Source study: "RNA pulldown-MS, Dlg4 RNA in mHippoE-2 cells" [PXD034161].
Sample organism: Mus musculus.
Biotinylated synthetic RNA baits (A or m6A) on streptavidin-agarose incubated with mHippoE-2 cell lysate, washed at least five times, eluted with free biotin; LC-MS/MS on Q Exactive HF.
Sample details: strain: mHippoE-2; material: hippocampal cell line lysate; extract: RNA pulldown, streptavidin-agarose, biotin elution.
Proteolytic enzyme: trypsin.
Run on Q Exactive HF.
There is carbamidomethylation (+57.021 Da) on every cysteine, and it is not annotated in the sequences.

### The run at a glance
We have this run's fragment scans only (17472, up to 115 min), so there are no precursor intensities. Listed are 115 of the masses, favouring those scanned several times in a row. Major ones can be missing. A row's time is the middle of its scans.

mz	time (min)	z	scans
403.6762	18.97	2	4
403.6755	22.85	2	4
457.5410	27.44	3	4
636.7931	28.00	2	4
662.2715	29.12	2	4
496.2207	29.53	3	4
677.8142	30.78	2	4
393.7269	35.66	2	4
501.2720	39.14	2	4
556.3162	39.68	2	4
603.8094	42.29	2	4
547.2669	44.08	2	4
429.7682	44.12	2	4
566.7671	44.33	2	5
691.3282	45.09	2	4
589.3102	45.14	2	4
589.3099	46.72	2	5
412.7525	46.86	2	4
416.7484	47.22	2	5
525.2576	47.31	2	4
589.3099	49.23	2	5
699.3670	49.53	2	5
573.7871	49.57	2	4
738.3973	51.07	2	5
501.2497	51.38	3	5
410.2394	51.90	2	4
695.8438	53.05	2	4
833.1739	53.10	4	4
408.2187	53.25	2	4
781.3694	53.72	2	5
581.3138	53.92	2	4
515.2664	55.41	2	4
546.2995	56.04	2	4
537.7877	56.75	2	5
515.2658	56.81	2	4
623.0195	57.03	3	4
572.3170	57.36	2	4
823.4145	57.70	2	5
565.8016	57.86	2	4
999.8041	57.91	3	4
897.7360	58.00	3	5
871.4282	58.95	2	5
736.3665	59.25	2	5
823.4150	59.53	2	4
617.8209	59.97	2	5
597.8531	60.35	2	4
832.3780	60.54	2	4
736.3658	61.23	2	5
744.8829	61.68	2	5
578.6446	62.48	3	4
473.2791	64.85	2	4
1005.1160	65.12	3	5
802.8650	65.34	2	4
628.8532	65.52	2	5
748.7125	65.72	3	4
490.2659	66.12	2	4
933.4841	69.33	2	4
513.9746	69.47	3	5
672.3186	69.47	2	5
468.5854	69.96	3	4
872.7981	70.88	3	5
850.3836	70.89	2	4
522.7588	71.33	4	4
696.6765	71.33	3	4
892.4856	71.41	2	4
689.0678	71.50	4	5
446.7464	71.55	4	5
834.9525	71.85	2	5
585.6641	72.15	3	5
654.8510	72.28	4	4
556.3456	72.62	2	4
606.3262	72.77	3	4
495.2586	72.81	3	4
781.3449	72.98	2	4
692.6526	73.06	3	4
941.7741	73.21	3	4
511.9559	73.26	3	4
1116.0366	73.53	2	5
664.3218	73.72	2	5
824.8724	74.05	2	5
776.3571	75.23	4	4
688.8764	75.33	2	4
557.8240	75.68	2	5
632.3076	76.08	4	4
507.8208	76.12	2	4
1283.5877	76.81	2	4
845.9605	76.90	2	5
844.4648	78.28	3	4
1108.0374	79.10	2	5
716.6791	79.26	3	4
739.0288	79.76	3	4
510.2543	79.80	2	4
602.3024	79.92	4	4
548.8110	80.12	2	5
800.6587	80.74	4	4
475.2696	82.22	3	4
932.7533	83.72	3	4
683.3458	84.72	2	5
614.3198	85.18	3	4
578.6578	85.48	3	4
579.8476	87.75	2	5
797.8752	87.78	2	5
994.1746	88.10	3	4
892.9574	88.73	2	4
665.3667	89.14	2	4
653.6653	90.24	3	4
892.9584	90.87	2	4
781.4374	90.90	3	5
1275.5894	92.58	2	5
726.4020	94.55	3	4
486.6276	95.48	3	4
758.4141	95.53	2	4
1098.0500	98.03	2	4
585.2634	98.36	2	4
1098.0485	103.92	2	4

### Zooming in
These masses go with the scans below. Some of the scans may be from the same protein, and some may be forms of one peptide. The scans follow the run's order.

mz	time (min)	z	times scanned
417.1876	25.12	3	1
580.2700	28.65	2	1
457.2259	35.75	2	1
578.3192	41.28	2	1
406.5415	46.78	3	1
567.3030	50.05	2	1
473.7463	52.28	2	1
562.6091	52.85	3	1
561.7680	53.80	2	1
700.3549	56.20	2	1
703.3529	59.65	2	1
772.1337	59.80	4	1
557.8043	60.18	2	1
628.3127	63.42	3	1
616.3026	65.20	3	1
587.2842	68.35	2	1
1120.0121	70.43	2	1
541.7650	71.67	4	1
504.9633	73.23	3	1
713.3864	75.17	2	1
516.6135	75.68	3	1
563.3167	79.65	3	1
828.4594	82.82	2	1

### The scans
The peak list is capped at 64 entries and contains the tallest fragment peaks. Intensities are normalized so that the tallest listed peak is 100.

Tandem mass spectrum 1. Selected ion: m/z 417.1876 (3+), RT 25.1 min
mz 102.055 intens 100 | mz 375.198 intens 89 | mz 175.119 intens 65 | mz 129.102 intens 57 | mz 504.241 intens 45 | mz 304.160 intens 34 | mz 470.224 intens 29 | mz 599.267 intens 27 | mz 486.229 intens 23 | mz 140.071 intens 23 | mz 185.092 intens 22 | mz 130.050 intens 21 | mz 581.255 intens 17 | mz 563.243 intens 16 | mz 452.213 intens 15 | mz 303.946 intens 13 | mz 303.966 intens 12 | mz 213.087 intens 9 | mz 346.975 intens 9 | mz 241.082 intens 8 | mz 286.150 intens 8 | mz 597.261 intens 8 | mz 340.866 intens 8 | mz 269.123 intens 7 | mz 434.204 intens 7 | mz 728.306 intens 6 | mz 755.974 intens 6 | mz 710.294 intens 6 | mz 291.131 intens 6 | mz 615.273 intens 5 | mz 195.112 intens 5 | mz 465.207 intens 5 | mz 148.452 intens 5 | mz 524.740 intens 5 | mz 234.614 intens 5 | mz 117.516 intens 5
Peptide call: ETKEEEEAER
How sure: highly likely
Assigned peaks:
y(1) +R: 175.119
y(2) +E: 304.160
y(3) +A: 375.198
y(4) +E: 504.241
y(2)-H2O: 286.150
y(4)-H2O: 486.229
y(5)-H2O: 615.273
b(2)-H2O: 213.087
b(4)-H2O: 470.224
b(5)-H2O: 599.267
b(6)-H2O: 728.306
a(1): 102.055

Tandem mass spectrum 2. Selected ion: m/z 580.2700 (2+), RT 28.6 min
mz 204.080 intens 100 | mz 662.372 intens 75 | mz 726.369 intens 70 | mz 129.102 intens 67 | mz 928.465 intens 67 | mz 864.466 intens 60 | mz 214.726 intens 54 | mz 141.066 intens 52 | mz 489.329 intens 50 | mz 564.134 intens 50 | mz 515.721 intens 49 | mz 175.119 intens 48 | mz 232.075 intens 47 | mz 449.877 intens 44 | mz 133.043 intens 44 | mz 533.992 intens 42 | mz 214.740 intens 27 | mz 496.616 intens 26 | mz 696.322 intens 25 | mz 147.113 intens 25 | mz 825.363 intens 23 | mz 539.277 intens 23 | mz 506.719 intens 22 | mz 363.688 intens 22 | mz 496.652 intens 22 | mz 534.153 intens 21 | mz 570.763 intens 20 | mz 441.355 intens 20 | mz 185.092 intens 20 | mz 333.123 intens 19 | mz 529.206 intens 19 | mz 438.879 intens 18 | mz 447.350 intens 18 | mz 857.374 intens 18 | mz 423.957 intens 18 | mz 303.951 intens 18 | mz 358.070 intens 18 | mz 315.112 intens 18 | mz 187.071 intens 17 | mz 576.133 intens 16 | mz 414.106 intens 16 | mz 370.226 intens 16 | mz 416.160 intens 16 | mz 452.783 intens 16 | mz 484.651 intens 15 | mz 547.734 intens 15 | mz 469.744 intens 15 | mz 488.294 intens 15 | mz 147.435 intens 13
Peptide call: CATTPM[+15.9949]AVHR
How sure: highly likely
Assigned peaks:
y(1) +R: 175.119
y(6): 726.369
y(6)(2+): 363.688
y(8) +TT: 928.465
b(2) +CA: 232.075
b(3) +T: 333.123
y(6)-CH4SO: 662.372
y(8)-CH4SO: 864.466
b(3)-H2O: 315.112
b(4)-H2O: 416.160
a(1): 133.043
a(2): 204.080

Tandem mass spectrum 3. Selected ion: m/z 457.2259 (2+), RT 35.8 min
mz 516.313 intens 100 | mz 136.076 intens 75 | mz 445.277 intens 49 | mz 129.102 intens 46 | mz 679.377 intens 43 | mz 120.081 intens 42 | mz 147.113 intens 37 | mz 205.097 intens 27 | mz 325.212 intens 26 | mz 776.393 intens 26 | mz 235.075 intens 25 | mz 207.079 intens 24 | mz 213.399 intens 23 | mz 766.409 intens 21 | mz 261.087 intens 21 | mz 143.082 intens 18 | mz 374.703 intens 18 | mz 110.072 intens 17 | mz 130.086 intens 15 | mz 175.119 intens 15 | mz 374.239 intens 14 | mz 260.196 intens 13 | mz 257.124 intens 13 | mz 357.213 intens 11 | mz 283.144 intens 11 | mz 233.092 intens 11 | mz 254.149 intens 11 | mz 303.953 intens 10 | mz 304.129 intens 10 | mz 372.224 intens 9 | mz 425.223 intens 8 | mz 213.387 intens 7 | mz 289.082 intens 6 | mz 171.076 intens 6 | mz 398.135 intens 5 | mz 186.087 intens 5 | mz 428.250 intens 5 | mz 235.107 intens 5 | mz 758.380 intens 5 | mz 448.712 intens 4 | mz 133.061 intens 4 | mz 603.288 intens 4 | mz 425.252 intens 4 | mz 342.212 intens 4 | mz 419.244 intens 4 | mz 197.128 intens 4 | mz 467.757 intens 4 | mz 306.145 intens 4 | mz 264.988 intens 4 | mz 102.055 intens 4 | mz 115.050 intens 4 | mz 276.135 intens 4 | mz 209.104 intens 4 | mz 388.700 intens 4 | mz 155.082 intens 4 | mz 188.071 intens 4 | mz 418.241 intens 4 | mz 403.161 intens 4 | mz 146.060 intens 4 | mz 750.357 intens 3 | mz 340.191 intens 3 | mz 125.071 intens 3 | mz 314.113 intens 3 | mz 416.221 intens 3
Peptide call: M[+15.9949]SYAANLK
How sure: almost certain
Assigned peaks:
y(1) +K: 147.113
y(2) +L: 260.196
y(3) +N: 374.239
y(4) +A: 445.277
y(5) +A: 516.313
y(6) +Y: 679.377
y(6)(2+): 340.191
y(7) +S: 766.409
b(2) +M[+15.9949]S: 235.075
b(3) +Y: 398.135
y(1)-H2O: 129.102
y(1)-NH3: 130.086
y(3)-NH3: 357.213
y(4)-NH3: 428.250
y(7)-H2O(2+): 374.703
b(2)-CH4SO: 171.076
a(2): 207.079
prec-CH4SO(2+): 425.223
prec-NH3(2+): 448.712
internal-AA: 143.082
internal-AN: 186.087
internal-YA: 235.107
internal-AAN: 257.124
internal-YAA: 306.145
Imm-Y: 136.076

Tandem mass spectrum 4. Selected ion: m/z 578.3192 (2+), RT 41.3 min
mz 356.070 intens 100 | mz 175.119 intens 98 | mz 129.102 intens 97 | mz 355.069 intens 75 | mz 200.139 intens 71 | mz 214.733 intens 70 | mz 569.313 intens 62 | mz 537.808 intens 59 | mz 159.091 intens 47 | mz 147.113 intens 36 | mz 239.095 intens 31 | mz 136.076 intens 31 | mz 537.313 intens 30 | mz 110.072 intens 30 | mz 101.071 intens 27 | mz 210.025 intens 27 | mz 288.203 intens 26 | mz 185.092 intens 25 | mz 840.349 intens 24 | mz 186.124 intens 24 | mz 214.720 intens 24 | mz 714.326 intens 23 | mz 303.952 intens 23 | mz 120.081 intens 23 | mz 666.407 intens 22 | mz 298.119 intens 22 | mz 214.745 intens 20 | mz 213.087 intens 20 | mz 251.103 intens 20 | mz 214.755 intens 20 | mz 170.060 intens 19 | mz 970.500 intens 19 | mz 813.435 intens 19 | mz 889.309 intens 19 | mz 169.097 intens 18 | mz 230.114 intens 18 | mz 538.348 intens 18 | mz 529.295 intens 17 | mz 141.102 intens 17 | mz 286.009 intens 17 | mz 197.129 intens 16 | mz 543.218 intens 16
Peptide call: QTLM[+15.9949]QHILR
How sure: almost certain
Assigned peaks:
y(1) +R: 175.119
y(2) +L: 288.203
y(4) +HI: 538.348
y(5) +Q: 666.407
y(6) +M[+15.9949]: 813.435
b(2) +QT: 230.114
b(2)-NH3: 213.087
a(1): 101.071
prec-H2O(2+): 569.313
Imm-H: 110.072

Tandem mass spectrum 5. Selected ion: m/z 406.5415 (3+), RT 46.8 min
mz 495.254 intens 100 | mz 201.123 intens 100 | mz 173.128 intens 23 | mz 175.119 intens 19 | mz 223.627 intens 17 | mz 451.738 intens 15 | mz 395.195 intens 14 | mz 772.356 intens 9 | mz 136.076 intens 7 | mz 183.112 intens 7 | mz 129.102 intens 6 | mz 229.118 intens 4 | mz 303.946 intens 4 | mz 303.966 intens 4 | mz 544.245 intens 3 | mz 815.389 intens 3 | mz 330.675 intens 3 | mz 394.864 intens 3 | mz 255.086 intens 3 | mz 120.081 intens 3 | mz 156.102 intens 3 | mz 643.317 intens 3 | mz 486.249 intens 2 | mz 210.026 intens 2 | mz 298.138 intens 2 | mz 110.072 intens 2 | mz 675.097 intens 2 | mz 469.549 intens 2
Peptide call: DLSLEVDRDR
How sure: almost certain
Assigned peaks:
y(1) +R: 175.119
y(3)(2+) +RD: 223.627
y(5)(2+) +VD: 330.675
y(6)(2+) +E: 395.195
y(7)(2+) +L: 451.738
y(8)(2+) +S: 495.254
b(2) +DL: 229.118
y(4)-NH3: 544.245
y(5)-NH3: 643.317
y(6)-NH3: 772.356
y(8)-H2O(2+): 486.249
b(3)-H2O: 298.138
a(2): 201.123

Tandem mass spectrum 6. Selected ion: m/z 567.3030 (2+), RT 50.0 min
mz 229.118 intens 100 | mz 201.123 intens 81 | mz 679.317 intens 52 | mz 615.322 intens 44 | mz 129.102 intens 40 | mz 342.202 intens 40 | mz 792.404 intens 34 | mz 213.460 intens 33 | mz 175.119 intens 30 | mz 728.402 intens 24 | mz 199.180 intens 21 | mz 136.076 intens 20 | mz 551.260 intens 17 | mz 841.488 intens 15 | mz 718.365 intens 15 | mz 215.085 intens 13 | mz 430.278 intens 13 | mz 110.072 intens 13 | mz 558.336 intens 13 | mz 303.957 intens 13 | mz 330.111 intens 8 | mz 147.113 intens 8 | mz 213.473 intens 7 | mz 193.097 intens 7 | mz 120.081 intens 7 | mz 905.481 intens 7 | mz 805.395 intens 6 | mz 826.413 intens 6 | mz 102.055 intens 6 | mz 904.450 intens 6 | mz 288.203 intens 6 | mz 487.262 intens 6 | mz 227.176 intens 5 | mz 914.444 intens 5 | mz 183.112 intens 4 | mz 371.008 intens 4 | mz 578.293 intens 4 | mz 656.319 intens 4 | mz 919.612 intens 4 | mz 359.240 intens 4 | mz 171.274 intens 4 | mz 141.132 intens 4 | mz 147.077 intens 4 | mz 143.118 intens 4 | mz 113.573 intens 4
Peptide call: DLLIQQTM[+15.9949]R
How sure: almost certain
Assigned peaks:
y(1) +R: 175.119
y(4) +QTM[+15.9949]: 551.260
y(5) +Q: 679.317
y(6) +I: 792.404
y(7) +L: 905.481
b(2) +DL: 229.118
b(3) +L: 342.202
y(4)-CH4SO: 487.262
y(5)-CH4SO: 615.322
y(6)-CH4SO: 728.402
y(7)-CH4SO: 841.488
a(2): 201.123
internal-LL-CO: 199.180
internal-LL: 227.176

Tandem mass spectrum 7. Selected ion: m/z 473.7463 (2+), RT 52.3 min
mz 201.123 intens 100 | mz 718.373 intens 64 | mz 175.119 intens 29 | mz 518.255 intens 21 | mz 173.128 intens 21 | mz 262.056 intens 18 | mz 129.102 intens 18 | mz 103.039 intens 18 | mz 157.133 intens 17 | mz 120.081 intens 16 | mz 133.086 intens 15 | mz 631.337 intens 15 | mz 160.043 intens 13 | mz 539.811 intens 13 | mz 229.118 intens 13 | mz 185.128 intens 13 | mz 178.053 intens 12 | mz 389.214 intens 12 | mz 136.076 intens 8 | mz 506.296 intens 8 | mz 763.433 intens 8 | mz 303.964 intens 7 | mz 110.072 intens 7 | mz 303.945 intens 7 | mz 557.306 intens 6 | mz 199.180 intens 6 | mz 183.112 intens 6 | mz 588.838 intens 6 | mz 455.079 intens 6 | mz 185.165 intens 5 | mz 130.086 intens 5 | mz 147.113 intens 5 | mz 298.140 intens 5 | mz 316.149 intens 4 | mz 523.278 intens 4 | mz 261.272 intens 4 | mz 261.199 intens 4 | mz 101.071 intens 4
Peptide call: DLSLEVDR
How sure: almost certain
Assigned peaks:
y(1) +R: 175.119
y(3) +VD: 389.214
y(4) +E: 518.255
y(5) +L: 631.337
y(6) +S: 718.373
b(2) +DL: 229.118
b(3) +S: 316.149
b(3)-H2O: 298.140
a(2): 201.123

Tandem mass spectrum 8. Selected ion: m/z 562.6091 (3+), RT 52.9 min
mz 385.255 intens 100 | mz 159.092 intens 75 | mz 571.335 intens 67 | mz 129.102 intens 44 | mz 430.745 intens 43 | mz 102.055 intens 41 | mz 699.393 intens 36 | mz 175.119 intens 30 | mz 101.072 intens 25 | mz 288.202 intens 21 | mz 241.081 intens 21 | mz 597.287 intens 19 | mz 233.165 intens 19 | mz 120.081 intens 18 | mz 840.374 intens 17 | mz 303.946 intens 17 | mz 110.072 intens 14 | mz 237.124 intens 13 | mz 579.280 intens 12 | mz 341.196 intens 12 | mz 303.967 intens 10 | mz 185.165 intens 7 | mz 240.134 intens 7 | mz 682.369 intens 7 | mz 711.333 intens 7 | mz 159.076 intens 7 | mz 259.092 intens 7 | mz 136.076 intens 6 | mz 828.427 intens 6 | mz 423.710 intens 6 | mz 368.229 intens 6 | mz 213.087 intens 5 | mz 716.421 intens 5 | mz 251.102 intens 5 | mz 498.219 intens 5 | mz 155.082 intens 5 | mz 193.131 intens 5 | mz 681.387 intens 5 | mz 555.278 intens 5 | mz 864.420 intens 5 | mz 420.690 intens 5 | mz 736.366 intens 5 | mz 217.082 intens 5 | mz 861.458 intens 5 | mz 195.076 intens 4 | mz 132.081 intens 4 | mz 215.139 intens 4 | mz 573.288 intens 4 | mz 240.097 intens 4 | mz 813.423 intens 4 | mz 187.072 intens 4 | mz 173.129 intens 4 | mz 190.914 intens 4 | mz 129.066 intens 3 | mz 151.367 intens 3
Peptide call: EEEKVNEEQWPLR
How sure: almost certain
Assigned peaks:
y(1) +R: 175.119
y(2) +L: 288.202
y(3) +P: 385.255
y(3)(2+): 193.131
y(4) +W: 571.335
y(5) +Q: 699.393
b(2) +EE: 259.092
y(3)-NH3: 368.229
y(5)-NH3: 682.369
b(2)-H2O: 241.081
b(4)-H2O: 498.219
b(5)-H2O: 597.287
b(6)-H2O: 711.333
b(7)-H2O: 840.374
b(7)-H2O(2+): 420.690
a(1): 102.055
Imm-Q: 101.072
Imm-W: 159.092

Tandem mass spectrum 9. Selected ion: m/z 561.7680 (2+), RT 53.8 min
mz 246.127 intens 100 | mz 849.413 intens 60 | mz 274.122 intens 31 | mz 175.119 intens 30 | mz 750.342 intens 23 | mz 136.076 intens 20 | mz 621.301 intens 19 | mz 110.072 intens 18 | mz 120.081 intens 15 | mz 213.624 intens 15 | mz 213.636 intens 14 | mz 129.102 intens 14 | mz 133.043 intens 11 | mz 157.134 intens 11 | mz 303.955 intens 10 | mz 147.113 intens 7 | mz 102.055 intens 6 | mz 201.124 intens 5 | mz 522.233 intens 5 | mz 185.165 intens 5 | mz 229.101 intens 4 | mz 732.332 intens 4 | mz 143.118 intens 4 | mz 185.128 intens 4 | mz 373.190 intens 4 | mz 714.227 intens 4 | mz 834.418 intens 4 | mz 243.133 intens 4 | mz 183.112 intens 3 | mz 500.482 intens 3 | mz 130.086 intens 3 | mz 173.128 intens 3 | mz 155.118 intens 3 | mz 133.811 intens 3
Peptide call: CIVEVTMDR
How sure: almost certain
Assigned peaks:
y(1) +R: 175.119
y(4) +TMD: 522.233
y(5) +V: 621.301
y(6) +E: 750.342
y(7) +V: 849.413
b(2) +CI: 274.122
b(3) +V: 373.190
y(6)-H2O: 732.332
a(1): 133.043
a(2): 246.127
internal-VT-CO: 173.128
internal-VT-H2O: 183.112
internal-VT: 201.124
Imm-E: 102.055

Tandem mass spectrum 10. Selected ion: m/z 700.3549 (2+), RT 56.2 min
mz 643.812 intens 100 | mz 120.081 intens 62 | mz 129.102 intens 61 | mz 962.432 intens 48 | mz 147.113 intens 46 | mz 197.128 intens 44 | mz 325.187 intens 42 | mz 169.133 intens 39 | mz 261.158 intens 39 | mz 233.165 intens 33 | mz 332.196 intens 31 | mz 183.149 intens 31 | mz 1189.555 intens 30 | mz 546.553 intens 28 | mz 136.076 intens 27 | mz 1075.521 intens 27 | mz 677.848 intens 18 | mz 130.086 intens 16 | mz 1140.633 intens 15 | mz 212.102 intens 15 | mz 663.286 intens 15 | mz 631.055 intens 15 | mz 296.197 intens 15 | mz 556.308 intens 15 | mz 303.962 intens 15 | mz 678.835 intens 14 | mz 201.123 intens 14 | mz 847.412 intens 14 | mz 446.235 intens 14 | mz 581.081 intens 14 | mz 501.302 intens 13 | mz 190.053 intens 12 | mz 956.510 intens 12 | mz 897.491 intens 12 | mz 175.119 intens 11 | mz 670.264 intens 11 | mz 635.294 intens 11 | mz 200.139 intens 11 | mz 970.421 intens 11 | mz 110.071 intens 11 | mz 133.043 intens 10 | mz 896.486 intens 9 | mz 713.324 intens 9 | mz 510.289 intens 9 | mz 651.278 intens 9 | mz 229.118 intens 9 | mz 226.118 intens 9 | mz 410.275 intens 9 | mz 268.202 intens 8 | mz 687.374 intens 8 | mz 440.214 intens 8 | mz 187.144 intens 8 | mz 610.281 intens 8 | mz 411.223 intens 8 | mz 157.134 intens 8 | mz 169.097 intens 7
Peptide call: LPNLDCIQNANK
How sure: almost certain
Assigned peaks:
y(1) +K: 147.113
y(2) +N: 261.158
y(3) +A: 332.196
y(4) +N: 446.235
y(6) +IQ: 687.374
y(7) +C: 847.412
y(8) +D: 962.432
y(9) +L: 1075.521
y(10) +N: 1189.555
y(11)(2+) +P: 643.812
b(3) +LPN: 325.187
b(6) +LDC: 713.324
y(1)-H2O: 129.102
y(1)-NH3: 130.086
y(11)-NH3(2+): 635.294
a(2): 183.149
internal-LD-CO: 201.123
internal-PN: 212.102
internal-LD: 229.118
internal-PNLD: 440.214
Imm-C(cam): 133.043

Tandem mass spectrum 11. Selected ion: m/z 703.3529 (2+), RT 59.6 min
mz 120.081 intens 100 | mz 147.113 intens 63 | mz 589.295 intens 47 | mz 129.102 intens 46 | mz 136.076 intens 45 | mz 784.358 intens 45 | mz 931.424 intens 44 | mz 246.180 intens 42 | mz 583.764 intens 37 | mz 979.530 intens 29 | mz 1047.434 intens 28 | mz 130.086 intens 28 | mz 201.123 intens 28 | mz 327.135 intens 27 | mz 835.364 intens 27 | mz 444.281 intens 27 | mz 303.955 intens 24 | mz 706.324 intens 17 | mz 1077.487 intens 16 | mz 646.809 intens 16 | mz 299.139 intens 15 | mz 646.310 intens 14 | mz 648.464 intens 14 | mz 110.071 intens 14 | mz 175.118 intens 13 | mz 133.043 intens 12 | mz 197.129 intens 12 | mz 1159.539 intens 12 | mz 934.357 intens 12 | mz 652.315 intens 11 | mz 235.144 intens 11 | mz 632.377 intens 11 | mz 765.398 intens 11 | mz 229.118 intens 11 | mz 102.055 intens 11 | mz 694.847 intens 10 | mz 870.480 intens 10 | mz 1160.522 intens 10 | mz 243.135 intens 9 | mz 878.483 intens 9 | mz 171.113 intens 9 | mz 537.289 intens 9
Peptide call: LDCFTHCLIVK
How sure: almost certain
Assigned peaks:
y(1) +K: 147.113
y(2) +V: 246.180
y(5) +CLI: 632.377
y(7) +TH: 870.480
y(9)(2+) +CF: 589.295
y(10)(2+) +D: 646.809
b(2) +LD: 229.118
b(7): 934.357
b(8) +L: 1047.434
b(9) +I: 1160.522
y(1)-H2O: 129.102
y(1)-NH3: 130.086
a(2): 201.123
Imm-H: 110.071
Imm-F: 120.081
Imm-C(cam): 133.043

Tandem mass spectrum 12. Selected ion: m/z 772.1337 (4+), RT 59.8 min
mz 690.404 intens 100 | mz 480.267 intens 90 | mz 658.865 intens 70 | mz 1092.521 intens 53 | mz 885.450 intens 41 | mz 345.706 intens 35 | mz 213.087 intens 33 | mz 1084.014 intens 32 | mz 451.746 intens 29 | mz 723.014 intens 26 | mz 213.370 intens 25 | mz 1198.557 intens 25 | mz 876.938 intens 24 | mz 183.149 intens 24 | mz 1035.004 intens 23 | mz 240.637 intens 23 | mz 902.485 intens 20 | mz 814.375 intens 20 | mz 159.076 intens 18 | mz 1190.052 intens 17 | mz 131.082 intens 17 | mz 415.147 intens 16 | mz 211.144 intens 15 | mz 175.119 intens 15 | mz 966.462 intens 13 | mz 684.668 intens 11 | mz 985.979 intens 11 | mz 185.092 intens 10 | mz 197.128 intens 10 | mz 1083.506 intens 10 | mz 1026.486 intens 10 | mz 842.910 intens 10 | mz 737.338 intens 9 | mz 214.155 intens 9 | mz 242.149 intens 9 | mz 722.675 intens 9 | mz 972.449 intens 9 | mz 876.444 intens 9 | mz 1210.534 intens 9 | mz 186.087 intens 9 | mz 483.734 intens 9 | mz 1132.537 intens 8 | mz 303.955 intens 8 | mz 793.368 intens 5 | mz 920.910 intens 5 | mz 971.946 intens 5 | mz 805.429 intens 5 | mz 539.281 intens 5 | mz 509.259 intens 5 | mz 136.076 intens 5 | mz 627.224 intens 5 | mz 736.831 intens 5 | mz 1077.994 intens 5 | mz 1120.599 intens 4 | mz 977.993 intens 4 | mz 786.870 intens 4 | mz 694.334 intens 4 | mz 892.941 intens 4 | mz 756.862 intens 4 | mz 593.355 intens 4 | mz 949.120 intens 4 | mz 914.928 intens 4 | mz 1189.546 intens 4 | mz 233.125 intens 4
Peptide call: QLSIDTRPFRPASEGNPSDDPDPLPAHR
How sure: highly likely
Assigned peaks:
y(1) +R: 175.119
y(4) +PAH: 480.267
y(4)(2+): 240.637
y(5) +L: 593.355
y(6) +P: 690.404
y(6)(2+): 345.706
y(7) +D: 805.429
y(8) +P: 902.485
y(8)(2+): 451.746
y(9)(2+) +D: 509.259
y(10) +D: 1132.537
b(2) +QL: 242.149
b(16)(2+): 885.450
b(19)(2+) +PSD: 1035.004
b(20)(2+) +D: 1092.521
b(22)(2+) +PD: 1198.557
b(5)-H2O: 539.281
b(16)-H2O(2+): 876.444
b(16)-NH3(2+): 876.938
b(19)-NH3(2+): 1026.486
b(20)-H2O(2+): 1083.506
b(20)-NH3(2+): 1084.014
b(22)-H2O(2+): 1189.546
b(22)-NH3(2+): 1190.052
a(2): 214.155
internal-AS-CO: 131.082
internal-AS: 159.076
internal-PL-CO: 183.149
internal-PS: 185.092
internal-PL: 211.144
internal-DP: 213.087
internal-PSDD: 415.147
internal-PSDDPD: 627.224

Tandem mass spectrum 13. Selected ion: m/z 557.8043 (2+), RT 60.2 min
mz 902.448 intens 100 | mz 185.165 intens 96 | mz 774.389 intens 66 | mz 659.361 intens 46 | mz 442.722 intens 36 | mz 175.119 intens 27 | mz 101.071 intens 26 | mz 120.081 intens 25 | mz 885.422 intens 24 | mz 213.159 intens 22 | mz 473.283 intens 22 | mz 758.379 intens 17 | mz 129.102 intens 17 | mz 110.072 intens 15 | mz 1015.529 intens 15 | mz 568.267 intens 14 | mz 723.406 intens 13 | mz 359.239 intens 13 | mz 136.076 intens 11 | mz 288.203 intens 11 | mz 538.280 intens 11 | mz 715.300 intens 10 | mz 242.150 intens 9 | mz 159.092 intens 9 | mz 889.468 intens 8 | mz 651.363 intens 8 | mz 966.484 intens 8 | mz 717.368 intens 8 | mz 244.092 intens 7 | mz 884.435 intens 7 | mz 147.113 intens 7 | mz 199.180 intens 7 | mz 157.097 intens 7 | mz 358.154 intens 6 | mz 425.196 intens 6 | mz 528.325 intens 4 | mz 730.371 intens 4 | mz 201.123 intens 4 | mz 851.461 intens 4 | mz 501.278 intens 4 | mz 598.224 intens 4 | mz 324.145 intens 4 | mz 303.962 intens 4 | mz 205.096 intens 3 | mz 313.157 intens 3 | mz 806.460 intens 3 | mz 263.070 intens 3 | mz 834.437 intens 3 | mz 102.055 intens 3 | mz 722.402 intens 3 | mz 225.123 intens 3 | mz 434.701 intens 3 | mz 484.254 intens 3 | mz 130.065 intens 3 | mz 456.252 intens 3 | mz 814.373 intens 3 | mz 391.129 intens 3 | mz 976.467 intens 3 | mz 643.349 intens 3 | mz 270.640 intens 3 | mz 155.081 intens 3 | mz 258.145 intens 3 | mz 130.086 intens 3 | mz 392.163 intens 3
Peptide call: VLQDWNALR
How sure: almost certain
Assigned peaks:
y(1) +R: 175.119
y(2) +L: 288.203
y(3) +A: 359.239
y(4) +N: 473.283
y(5) +W: 659.361
y(6) +D: 774.389
y(7) +Q: 902.448
y(8) +L: 1015.529
b(2) +VL: 213.159
y(7)-H2O: 884.435
y(7)-NH3: 885.422
y(7)-H2O(2+): 442.722
a(2): 185.165
internal-LQ: 242.150
internal-QD: 244.092
Imm-Q: 101.071
Imm-W: 159.092

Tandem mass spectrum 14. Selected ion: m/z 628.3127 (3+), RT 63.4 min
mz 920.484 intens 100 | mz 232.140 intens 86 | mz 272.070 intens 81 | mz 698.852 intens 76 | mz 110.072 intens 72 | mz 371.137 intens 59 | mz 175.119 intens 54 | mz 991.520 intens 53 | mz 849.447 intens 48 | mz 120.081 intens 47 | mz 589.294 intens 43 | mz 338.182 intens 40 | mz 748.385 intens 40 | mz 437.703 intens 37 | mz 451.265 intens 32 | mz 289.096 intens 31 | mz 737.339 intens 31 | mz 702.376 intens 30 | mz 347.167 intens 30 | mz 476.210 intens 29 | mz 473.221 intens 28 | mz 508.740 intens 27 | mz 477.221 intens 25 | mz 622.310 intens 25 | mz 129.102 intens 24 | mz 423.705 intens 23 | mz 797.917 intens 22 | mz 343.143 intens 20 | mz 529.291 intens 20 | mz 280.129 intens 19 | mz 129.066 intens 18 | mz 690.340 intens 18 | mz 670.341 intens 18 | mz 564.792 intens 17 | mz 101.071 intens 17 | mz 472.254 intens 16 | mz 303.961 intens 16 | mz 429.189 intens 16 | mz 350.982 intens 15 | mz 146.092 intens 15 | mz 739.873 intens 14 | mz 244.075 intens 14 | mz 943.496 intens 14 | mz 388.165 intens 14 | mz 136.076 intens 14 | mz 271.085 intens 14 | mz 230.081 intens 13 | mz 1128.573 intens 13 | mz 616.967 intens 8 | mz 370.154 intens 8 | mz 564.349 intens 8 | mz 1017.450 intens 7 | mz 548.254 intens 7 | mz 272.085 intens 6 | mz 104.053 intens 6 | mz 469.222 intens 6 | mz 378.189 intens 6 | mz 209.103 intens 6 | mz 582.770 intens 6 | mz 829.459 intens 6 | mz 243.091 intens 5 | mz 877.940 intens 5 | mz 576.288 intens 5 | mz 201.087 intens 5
Peptide call: QCVVGPNHAAFLLEDGR
How sure: almost certain
Assigned peaks:
y(1) +R: 175.119
y(2) +G: 232.140
y(3) +D: 347.167
y(4) +E: 476.210
y(5) +L: 589.294
y(6) +L: 702.376
y(7) +F: 849.447
y(8) +A: 920.484
y(9) +A: 991.520
y(10) +H: 1128.573
y(10)(2+): 564.792
y(12)(2+) +PN: 670.341
y(13)(2+) +G: 698.852
y(14)(2+) +V: 748.385
y(15)(2+) +V: 797.917
y(16)(2+) +C: 877.940
b(2) +QC: 289.096
b(3) +V: 388.165
y(13)-NH3(2+): 690.340
y(14)-NH3(2+): 739.873
b(2)-H2O: 271.085
b(2)-NH3: 272.070
b(3)-H2O: 370.154
b(3)-NH3: 371.137
b(4)-H2O: 469.222
b(7)-H2O: 737.339
b(8)-H2O(2+): 437.703
b(9)-H2O(2+): 473.221
b(10)-NH3: 1017.450
b(10)-H2O(2+): 508.740
b(11)-NH3(2+): 582.770
a(1): 101.071
prec-H2O(3+): 622.310
internal-HA: 209.103
Imm-H: 110.072
Imm-F: 120.081

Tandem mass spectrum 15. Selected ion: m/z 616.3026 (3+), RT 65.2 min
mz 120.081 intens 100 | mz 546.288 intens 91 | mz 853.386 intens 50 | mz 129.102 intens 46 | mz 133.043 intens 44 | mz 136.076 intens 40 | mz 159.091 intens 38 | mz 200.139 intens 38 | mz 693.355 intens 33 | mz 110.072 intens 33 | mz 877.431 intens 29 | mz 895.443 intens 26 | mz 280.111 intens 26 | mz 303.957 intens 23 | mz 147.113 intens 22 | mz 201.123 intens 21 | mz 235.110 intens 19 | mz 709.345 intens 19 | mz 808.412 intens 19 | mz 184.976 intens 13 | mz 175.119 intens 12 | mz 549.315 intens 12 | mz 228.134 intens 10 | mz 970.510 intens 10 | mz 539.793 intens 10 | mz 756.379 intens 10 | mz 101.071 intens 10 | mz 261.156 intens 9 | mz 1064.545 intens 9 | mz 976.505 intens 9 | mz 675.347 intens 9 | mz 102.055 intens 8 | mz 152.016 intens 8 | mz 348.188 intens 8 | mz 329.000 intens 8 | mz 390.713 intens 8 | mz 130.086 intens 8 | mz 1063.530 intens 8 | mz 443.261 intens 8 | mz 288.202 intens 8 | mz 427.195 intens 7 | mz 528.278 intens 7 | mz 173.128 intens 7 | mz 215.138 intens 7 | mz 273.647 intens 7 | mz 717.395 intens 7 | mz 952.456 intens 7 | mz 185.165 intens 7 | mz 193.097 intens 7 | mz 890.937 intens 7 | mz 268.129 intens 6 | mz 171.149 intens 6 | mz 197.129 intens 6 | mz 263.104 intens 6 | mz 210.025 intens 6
Peptide call: NILHACVSVCFPTSNK
How sure: almost certain
Assigned peaks:
y(1) +K: 147.113
y(2) +N: 261.156
y(3) +S: 348.188
y(5) +PT: 546.288
y(5)(2+): 273.647
y(6) +F: 693.355
y(7) +C: 853.386
y(7)(2+): 427.195
y(8) +V: 952.456
b(2) +NI: 228.134
b(5) +LHA: 549.315
b(6) +C: 709.345
b(7) +V: 808.412
b(8) +S: 895.443
y(1)-H2O: 129.102
y(1)-NH3: 130.086
y(5)-H2O: 528.278
y(6)-H2O: 675.347
b(8)-H2O: 877.431
b(9)-H2O: 976.505
a(2): 200.139
Imm-H: 110.072
Imm-F: 120.081
Imm-C(cam): 133.043

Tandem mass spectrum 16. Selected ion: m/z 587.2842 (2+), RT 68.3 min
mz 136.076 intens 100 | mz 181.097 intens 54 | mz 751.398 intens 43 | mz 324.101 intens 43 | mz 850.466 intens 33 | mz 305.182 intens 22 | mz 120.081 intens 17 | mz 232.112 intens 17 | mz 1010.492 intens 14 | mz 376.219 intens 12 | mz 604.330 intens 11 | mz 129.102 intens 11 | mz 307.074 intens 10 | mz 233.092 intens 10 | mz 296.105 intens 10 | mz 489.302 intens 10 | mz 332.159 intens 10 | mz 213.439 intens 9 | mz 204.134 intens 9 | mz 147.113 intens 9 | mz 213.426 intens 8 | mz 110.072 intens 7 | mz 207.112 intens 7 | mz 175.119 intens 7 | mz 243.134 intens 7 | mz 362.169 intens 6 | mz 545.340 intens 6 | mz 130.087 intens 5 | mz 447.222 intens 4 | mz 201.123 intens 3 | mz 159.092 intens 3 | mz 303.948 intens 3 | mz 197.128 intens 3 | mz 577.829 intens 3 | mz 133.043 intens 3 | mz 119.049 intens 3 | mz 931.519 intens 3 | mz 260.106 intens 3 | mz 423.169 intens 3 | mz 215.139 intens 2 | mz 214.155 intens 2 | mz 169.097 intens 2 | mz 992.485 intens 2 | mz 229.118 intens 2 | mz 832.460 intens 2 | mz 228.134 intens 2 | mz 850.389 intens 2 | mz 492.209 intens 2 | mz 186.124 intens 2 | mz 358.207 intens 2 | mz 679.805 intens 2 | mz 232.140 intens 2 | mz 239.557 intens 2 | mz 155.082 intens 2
Peptide call: YCVFDLATGK
How sure: almost certain
Assigned peaks:
y(1) +K: 147.113
y(2) +G: 204.134
y(3) +T: 305.182
y(4) +A: 376.219
y(5) +L: 489.302
y(6) +D: 604.330
y(7) +F: 751.398
y(8) +V: 850.466
y(9) +C: 1010.492
b(2) +YC: 324.101
b(3) +V: 423.169
y(1)-H2O: 129.102
y(1)-NH3: 130.087
y(2)-H2O: 186.124
y(4)-H2O: 358.207
y(8)-H2O: 832.460
y(9)-H2O: 992.485
a(2): 296.105
internal-DL-CO: 201.123
internal-DL: 229.118
internal-CV-CO: 232.112
internal-CV: 260.106
internal-VFD: 362.169
internal-FDLA: 447.222
Imm-F: 120.081
Imm-C(cam): 133.043
Imm-Y: 136.076

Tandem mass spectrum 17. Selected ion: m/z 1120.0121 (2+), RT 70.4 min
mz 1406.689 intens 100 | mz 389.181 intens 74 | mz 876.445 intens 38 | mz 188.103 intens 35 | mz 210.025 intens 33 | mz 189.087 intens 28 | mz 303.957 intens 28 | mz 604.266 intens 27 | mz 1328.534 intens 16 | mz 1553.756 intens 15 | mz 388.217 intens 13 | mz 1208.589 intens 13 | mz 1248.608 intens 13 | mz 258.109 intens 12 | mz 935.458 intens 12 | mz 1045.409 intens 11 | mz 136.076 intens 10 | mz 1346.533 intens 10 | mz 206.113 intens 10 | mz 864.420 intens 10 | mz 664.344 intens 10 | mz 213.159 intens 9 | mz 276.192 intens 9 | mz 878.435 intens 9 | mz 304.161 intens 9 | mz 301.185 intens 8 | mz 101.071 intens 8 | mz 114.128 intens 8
Peptide call: AEQENNFPTSSVAFLGQDER
How sure: highly likely
Assigned peaks:
y(2) +ER: 304.161
y(5) +GQD: 604.266
y(7) +FL: 864.420
y(8) +A: 935.458
y(11) +SSV: 1208.589
y(13) +PT: 1406.689
y(14) +F: 1553.756
Imm-Q: 101.071

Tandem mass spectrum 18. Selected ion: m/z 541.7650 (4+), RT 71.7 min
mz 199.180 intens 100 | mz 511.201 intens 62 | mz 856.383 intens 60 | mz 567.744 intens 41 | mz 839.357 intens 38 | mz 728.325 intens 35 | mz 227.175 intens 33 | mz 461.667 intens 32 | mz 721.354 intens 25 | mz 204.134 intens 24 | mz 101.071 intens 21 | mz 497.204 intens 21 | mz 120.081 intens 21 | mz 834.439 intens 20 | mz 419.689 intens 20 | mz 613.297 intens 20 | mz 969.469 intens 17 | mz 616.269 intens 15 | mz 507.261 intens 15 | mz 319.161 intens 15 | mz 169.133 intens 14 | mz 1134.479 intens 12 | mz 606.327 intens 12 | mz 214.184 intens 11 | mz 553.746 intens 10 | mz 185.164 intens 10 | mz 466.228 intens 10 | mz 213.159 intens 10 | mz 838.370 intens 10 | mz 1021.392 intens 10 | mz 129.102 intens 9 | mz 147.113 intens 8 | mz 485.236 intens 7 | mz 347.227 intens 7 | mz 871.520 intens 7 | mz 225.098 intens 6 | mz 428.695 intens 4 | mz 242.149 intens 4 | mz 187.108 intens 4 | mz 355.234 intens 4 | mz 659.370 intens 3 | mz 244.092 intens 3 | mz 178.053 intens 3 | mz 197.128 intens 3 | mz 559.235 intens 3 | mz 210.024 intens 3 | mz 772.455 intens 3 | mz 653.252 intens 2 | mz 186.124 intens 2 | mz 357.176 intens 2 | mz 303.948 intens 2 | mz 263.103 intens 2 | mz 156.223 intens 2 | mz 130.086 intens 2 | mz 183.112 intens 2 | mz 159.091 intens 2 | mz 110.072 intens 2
Peptide call: SHNDEHSDVLPVLDVCSLK
How sure: almost certain
Assigned peaks:
y(1) +K: 147.113
y(3) +SL: 347.227
y(4) +C: 507.261
y(5) +V: 606.327
y(6) +D: 721.354
y(7) +L: 834.439
b(2) +SH: 225.098
b(8)(2+): 461.667
b(9) +V: 1021.392
b(9)(2+): 511.201
b(10) +L: 1134.479
b(10)(2+): 567.744
b(11)(2+) +P: 616.269
y(1)-H2O: 129.102
y(1)-NH3: 130.086
b(10)-NH3(2+): 559.235
Imm-H: 110.072

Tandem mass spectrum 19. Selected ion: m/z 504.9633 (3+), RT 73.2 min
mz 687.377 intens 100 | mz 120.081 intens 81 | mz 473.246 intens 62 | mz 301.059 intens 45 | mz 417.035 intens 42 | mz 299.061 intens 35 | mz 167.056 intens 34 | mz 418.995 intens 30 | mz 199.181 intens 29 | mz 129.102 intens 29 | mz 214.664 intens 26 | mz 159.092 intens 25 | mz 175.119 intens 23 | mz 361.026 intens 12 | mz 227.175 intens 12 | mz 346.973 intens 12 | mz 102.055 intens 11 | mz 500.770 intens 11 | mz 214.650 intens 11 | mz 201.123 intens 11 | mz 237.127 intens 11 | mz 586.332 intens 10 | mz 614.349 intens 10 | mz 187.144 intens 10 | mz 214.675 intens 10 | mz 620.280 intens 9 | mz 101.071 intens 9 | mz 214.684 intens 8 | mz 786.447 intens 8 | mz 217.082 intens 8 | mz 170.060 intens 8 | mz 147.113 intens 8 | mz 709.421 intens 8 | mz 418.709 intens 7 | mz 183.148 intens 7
Peptide call: LLTATNLVTLPNSR
How sure: almost certain
Assigned peaks:
y(1) +R: 175.119
y(4) +PNS: 473.246
y(4)(2+): 237.127
y(5) +L: 586.332
y(6) +T: 687.377
y(7) +V: 786.447
b(2) +LL: 227.175
b(6): 614.349
b(7)-H2O: 709.421
a(2): 199.181

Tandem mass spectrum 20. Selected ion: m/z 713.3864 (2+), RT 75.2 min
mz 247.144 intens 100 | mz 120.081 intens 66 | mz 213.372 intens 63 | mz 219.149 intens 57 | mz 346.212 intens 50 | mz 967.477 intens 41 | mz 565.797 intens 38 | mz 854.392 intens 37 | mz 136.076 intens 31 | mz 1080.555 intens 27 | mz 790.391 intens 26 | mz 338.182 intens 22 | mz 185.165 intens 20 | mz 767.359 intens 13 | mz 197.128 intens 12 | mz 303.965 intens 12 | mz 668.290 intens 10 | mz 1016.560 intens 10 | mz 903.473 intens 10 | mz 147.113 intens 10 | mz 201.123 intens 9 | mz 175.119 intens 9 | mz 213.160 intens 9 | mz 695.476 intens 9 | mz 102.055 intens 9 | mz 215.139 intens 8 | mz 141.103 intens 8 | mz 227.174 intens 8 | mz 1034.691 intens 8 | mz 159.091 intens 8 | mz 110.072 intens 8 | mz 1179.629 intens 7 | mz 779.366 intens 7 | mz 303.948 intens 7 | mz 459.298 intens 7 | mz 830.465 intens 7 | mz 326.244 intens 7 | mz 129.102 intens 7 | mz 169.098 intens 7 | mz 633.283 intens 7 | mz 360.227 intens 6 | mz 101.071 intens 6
Peptide call: VFVILSVEM[+15.9949]ASSK
How sure: almost certain
Assigned peaks:
y(1) +K: 147.113
y(6): 668.290
y(7) +V: 767.359
y(8) +S: 854.392
y(9) +L: 967.477
y(10) +I: 1080.555
y(11) +V: 1179.629
b(2) +VF: 247.144
b(3) +V: 346.212
b(4) +I: 459.298
y(1)-H2O: 129.102
y(8)-CH4SO: 790.391
y(9)-CH4SO: 903.473
y(10)-CH4SO: 1016.560
a(2): 219.149
internal-VI-CO: 185.165
internal-LS: 201.123
internal-VI: 213.160
internal-IL: 227.174
internal-VIL: 326.244
internal-FVI: 360.227
Imm-E: 102.055
Imm-F: 120.081

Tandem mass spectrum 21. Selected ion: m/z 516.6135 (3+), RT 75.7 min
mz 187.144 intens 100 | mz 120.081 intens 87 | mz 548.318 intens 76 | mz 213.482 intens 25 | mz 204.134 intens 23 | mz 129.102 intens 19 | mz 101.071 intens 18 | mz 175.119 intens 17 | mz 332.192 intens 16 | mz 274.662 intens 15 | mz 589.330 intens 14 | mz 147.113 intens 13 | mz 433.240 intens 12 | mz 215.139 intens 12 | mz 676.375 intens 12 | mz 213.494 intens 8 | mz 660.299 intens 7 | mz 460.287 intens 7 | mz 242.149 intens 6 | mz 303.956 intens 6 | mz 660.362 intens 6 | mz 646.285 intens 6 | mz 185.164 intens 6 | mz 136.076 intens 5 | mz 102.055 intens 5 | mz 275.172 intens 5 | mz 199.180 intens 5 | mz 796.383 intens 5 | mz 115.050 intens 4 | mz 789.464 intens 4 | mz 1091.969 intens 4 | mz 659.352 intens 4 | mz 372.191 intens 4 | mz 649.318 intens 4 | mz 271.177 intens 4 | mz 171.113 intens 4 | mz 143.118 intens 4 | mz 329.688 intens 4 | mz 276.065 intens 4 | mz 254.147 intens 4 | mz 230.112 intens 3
Peptide call: LLCDSAVLQPYLR
How sure: highly likely
Assigned peaks:
y(1) +R: 175.119
y(4) +PYL: 548.318
y(4)(2+): 274.662
y(5) +Q: 676.375
y(6) +L: 789.464
b(6): 660.299
y(2)-NH3: 271.177
y(5)-NH3: 659.352
a(2): 199.180
Imm-Q: 101.071
Imm-Y: 136.076

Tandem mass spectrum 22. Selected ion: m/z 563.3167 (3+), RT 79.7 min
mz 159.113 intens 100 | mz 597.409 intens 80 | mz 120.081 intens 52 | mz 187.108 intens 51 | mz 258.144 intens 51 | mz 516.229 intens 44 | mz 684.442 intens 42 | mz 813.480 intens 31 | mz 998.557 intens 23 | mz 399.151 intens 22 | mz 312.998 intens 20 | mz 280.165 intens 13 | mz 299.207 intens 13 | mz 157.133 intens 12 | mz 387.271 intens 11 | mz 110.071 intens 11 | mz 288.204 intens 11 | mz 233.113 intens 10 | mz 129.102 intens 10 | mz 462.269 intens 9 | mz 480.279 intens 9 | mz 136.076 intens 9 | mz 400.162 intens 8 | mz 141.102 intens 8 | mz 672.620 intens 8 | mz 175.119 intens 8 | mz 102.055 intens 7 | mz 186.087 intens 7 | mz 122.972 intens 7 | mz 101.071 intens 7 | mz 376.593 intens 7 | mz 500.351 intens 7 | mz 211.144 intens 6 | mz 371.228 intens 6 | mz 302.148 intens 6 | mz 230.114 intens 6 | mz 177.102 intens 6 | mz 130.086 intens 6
Peptide call: SVAIFTAGQESPIVLR
How sure: almost certain
Assigned peaks:
y(1) +R: 175.119
y(2) +L: 288.204
y(3) +V: 387.271
y(4) +I: 500.351
y(5) +P: 597.409
y(5)(2+): 299.207
y(6) +S: 684.442
y(7) +E: 813.480
y(9) +GQ: 998.557
b(2) +SV: 187.108
b(3) +A: 258.144
b(4) +I: 371.228
y(8)-H2O(2+): 462.269
a(2): 159.113
internal-GQ: 186.087
internal-PI: 211.144
internal-TAG: 230.114
Imm-Q: 101.071
Imm-E: 102.055
Imm-F: 120.081

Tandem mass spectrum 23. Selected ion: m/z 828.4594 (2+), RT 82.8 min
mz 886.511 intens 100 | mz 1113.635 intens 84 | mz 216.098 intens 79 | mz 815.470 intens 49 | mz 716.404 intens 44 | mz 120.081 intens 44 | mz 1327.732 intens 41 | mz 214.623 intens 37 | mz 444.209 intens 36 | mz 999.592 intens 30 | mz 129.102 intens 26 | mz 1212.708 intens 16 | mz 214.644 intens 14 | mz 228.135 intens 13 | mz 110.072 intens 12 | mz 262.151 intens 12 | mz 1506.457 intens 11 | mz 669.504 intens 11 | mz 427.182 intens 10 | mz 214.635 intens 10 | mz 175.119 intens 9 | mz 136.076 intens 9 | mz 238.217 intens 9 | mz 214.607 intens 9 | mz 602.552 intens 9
Peptide call: TNLDVNLAVNNLLSR
How sure: almost certain
Assigned peaks:
y(1) +R: 175.119
y(2) +S: 262.151
y(6): 716.404
y(7) +V: 815.470
y(8) +A: 886.511
y(9) +L: 999.592
y(10) +N: 1113.635
y(11) +V: 1212.708
y(12) +D: 1327.732
b(2) +TN: 216.098
b(4) +LD: 444.209
b(4)-NH3: 427.182
internal-NL: 228.135

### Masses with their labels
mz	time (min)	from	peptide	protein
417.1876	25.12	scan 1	ETKEEEEAER	Ubr5
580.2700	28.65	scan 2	CATTPM[+15.9949]AVHR	Ubr5
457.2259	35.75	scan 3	M[+15.9949]SYAANLK	Ubr5
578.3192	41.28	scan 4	QTLM[+15.9949]QHILR	Ubr5
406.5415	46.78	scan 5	DLSLEVDRDR	Ubr5
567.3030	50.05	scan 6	DLLIQQTM[+15.9949]R	Ubr5
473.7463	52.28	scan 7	DLSLEVDR	Ubr5
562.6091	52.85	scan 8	EEEKVNEEQWPLR	Ubr5
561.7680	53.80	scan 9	CIVEVTMDR	Ubr5
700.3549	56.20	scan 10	LPNLDCIQNANK	Ubr5
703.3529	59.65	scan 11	LDCFTHCLIVK	Ubr5
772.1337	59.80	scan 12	QLSIDTRPFRPASEGNPSDDPDPLPAHR	Ubr5
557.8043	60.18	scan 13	VLQDWNALR	Ubr5
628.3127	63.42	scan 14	QCVVGPNHAAFLLEDGR	Ubr5
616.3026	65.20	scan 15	NILHACVSVCFPTSNK	Ubr5
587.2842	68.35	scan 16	YCVFDLATGK	Ubr5
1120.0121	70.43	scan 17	AEQENNFPTSSVAFLGQDER	Ubr5
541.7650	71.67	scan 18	SHNDEHSDVLPVLDVCSLK	Ubr5
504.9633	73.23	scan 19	LLTATNLVTLPNSR	Ubr5
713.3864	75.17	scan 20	VFVILSVEM[+15.9949]ASSK	Ubr5
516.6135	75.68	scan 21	LLCDSAVLQPYLR	Ubr5
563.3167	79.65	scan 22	SVAIFTAGQESPIVLR	Ubr5
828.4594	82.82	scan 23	TNLDVNLAVNNLLSR	Ubr5

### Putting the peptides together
- Scans 1, 2, 3, 4, 5, 6, 7, 8, 9, 10, 11, 12, 13, 14, 15, 16, 17, 18, 19, 20, 21, 22 and 23: 23 peptides of E3 ubiquitin-protein ligase UBR5 (Ubr5, Q80TP3). These scans cover residues 50-66, 212-226, 636-648, 762-807, 868-876, 915-940, 1085-1097, 1252-1265, 1326-1334, 1374-1384, 1429-1441, 1921-1939, 2078-2086, 2096-2103, 2233-2251, 2261-2270, 2303-2314 and 2361-2388 of its 2792 residues.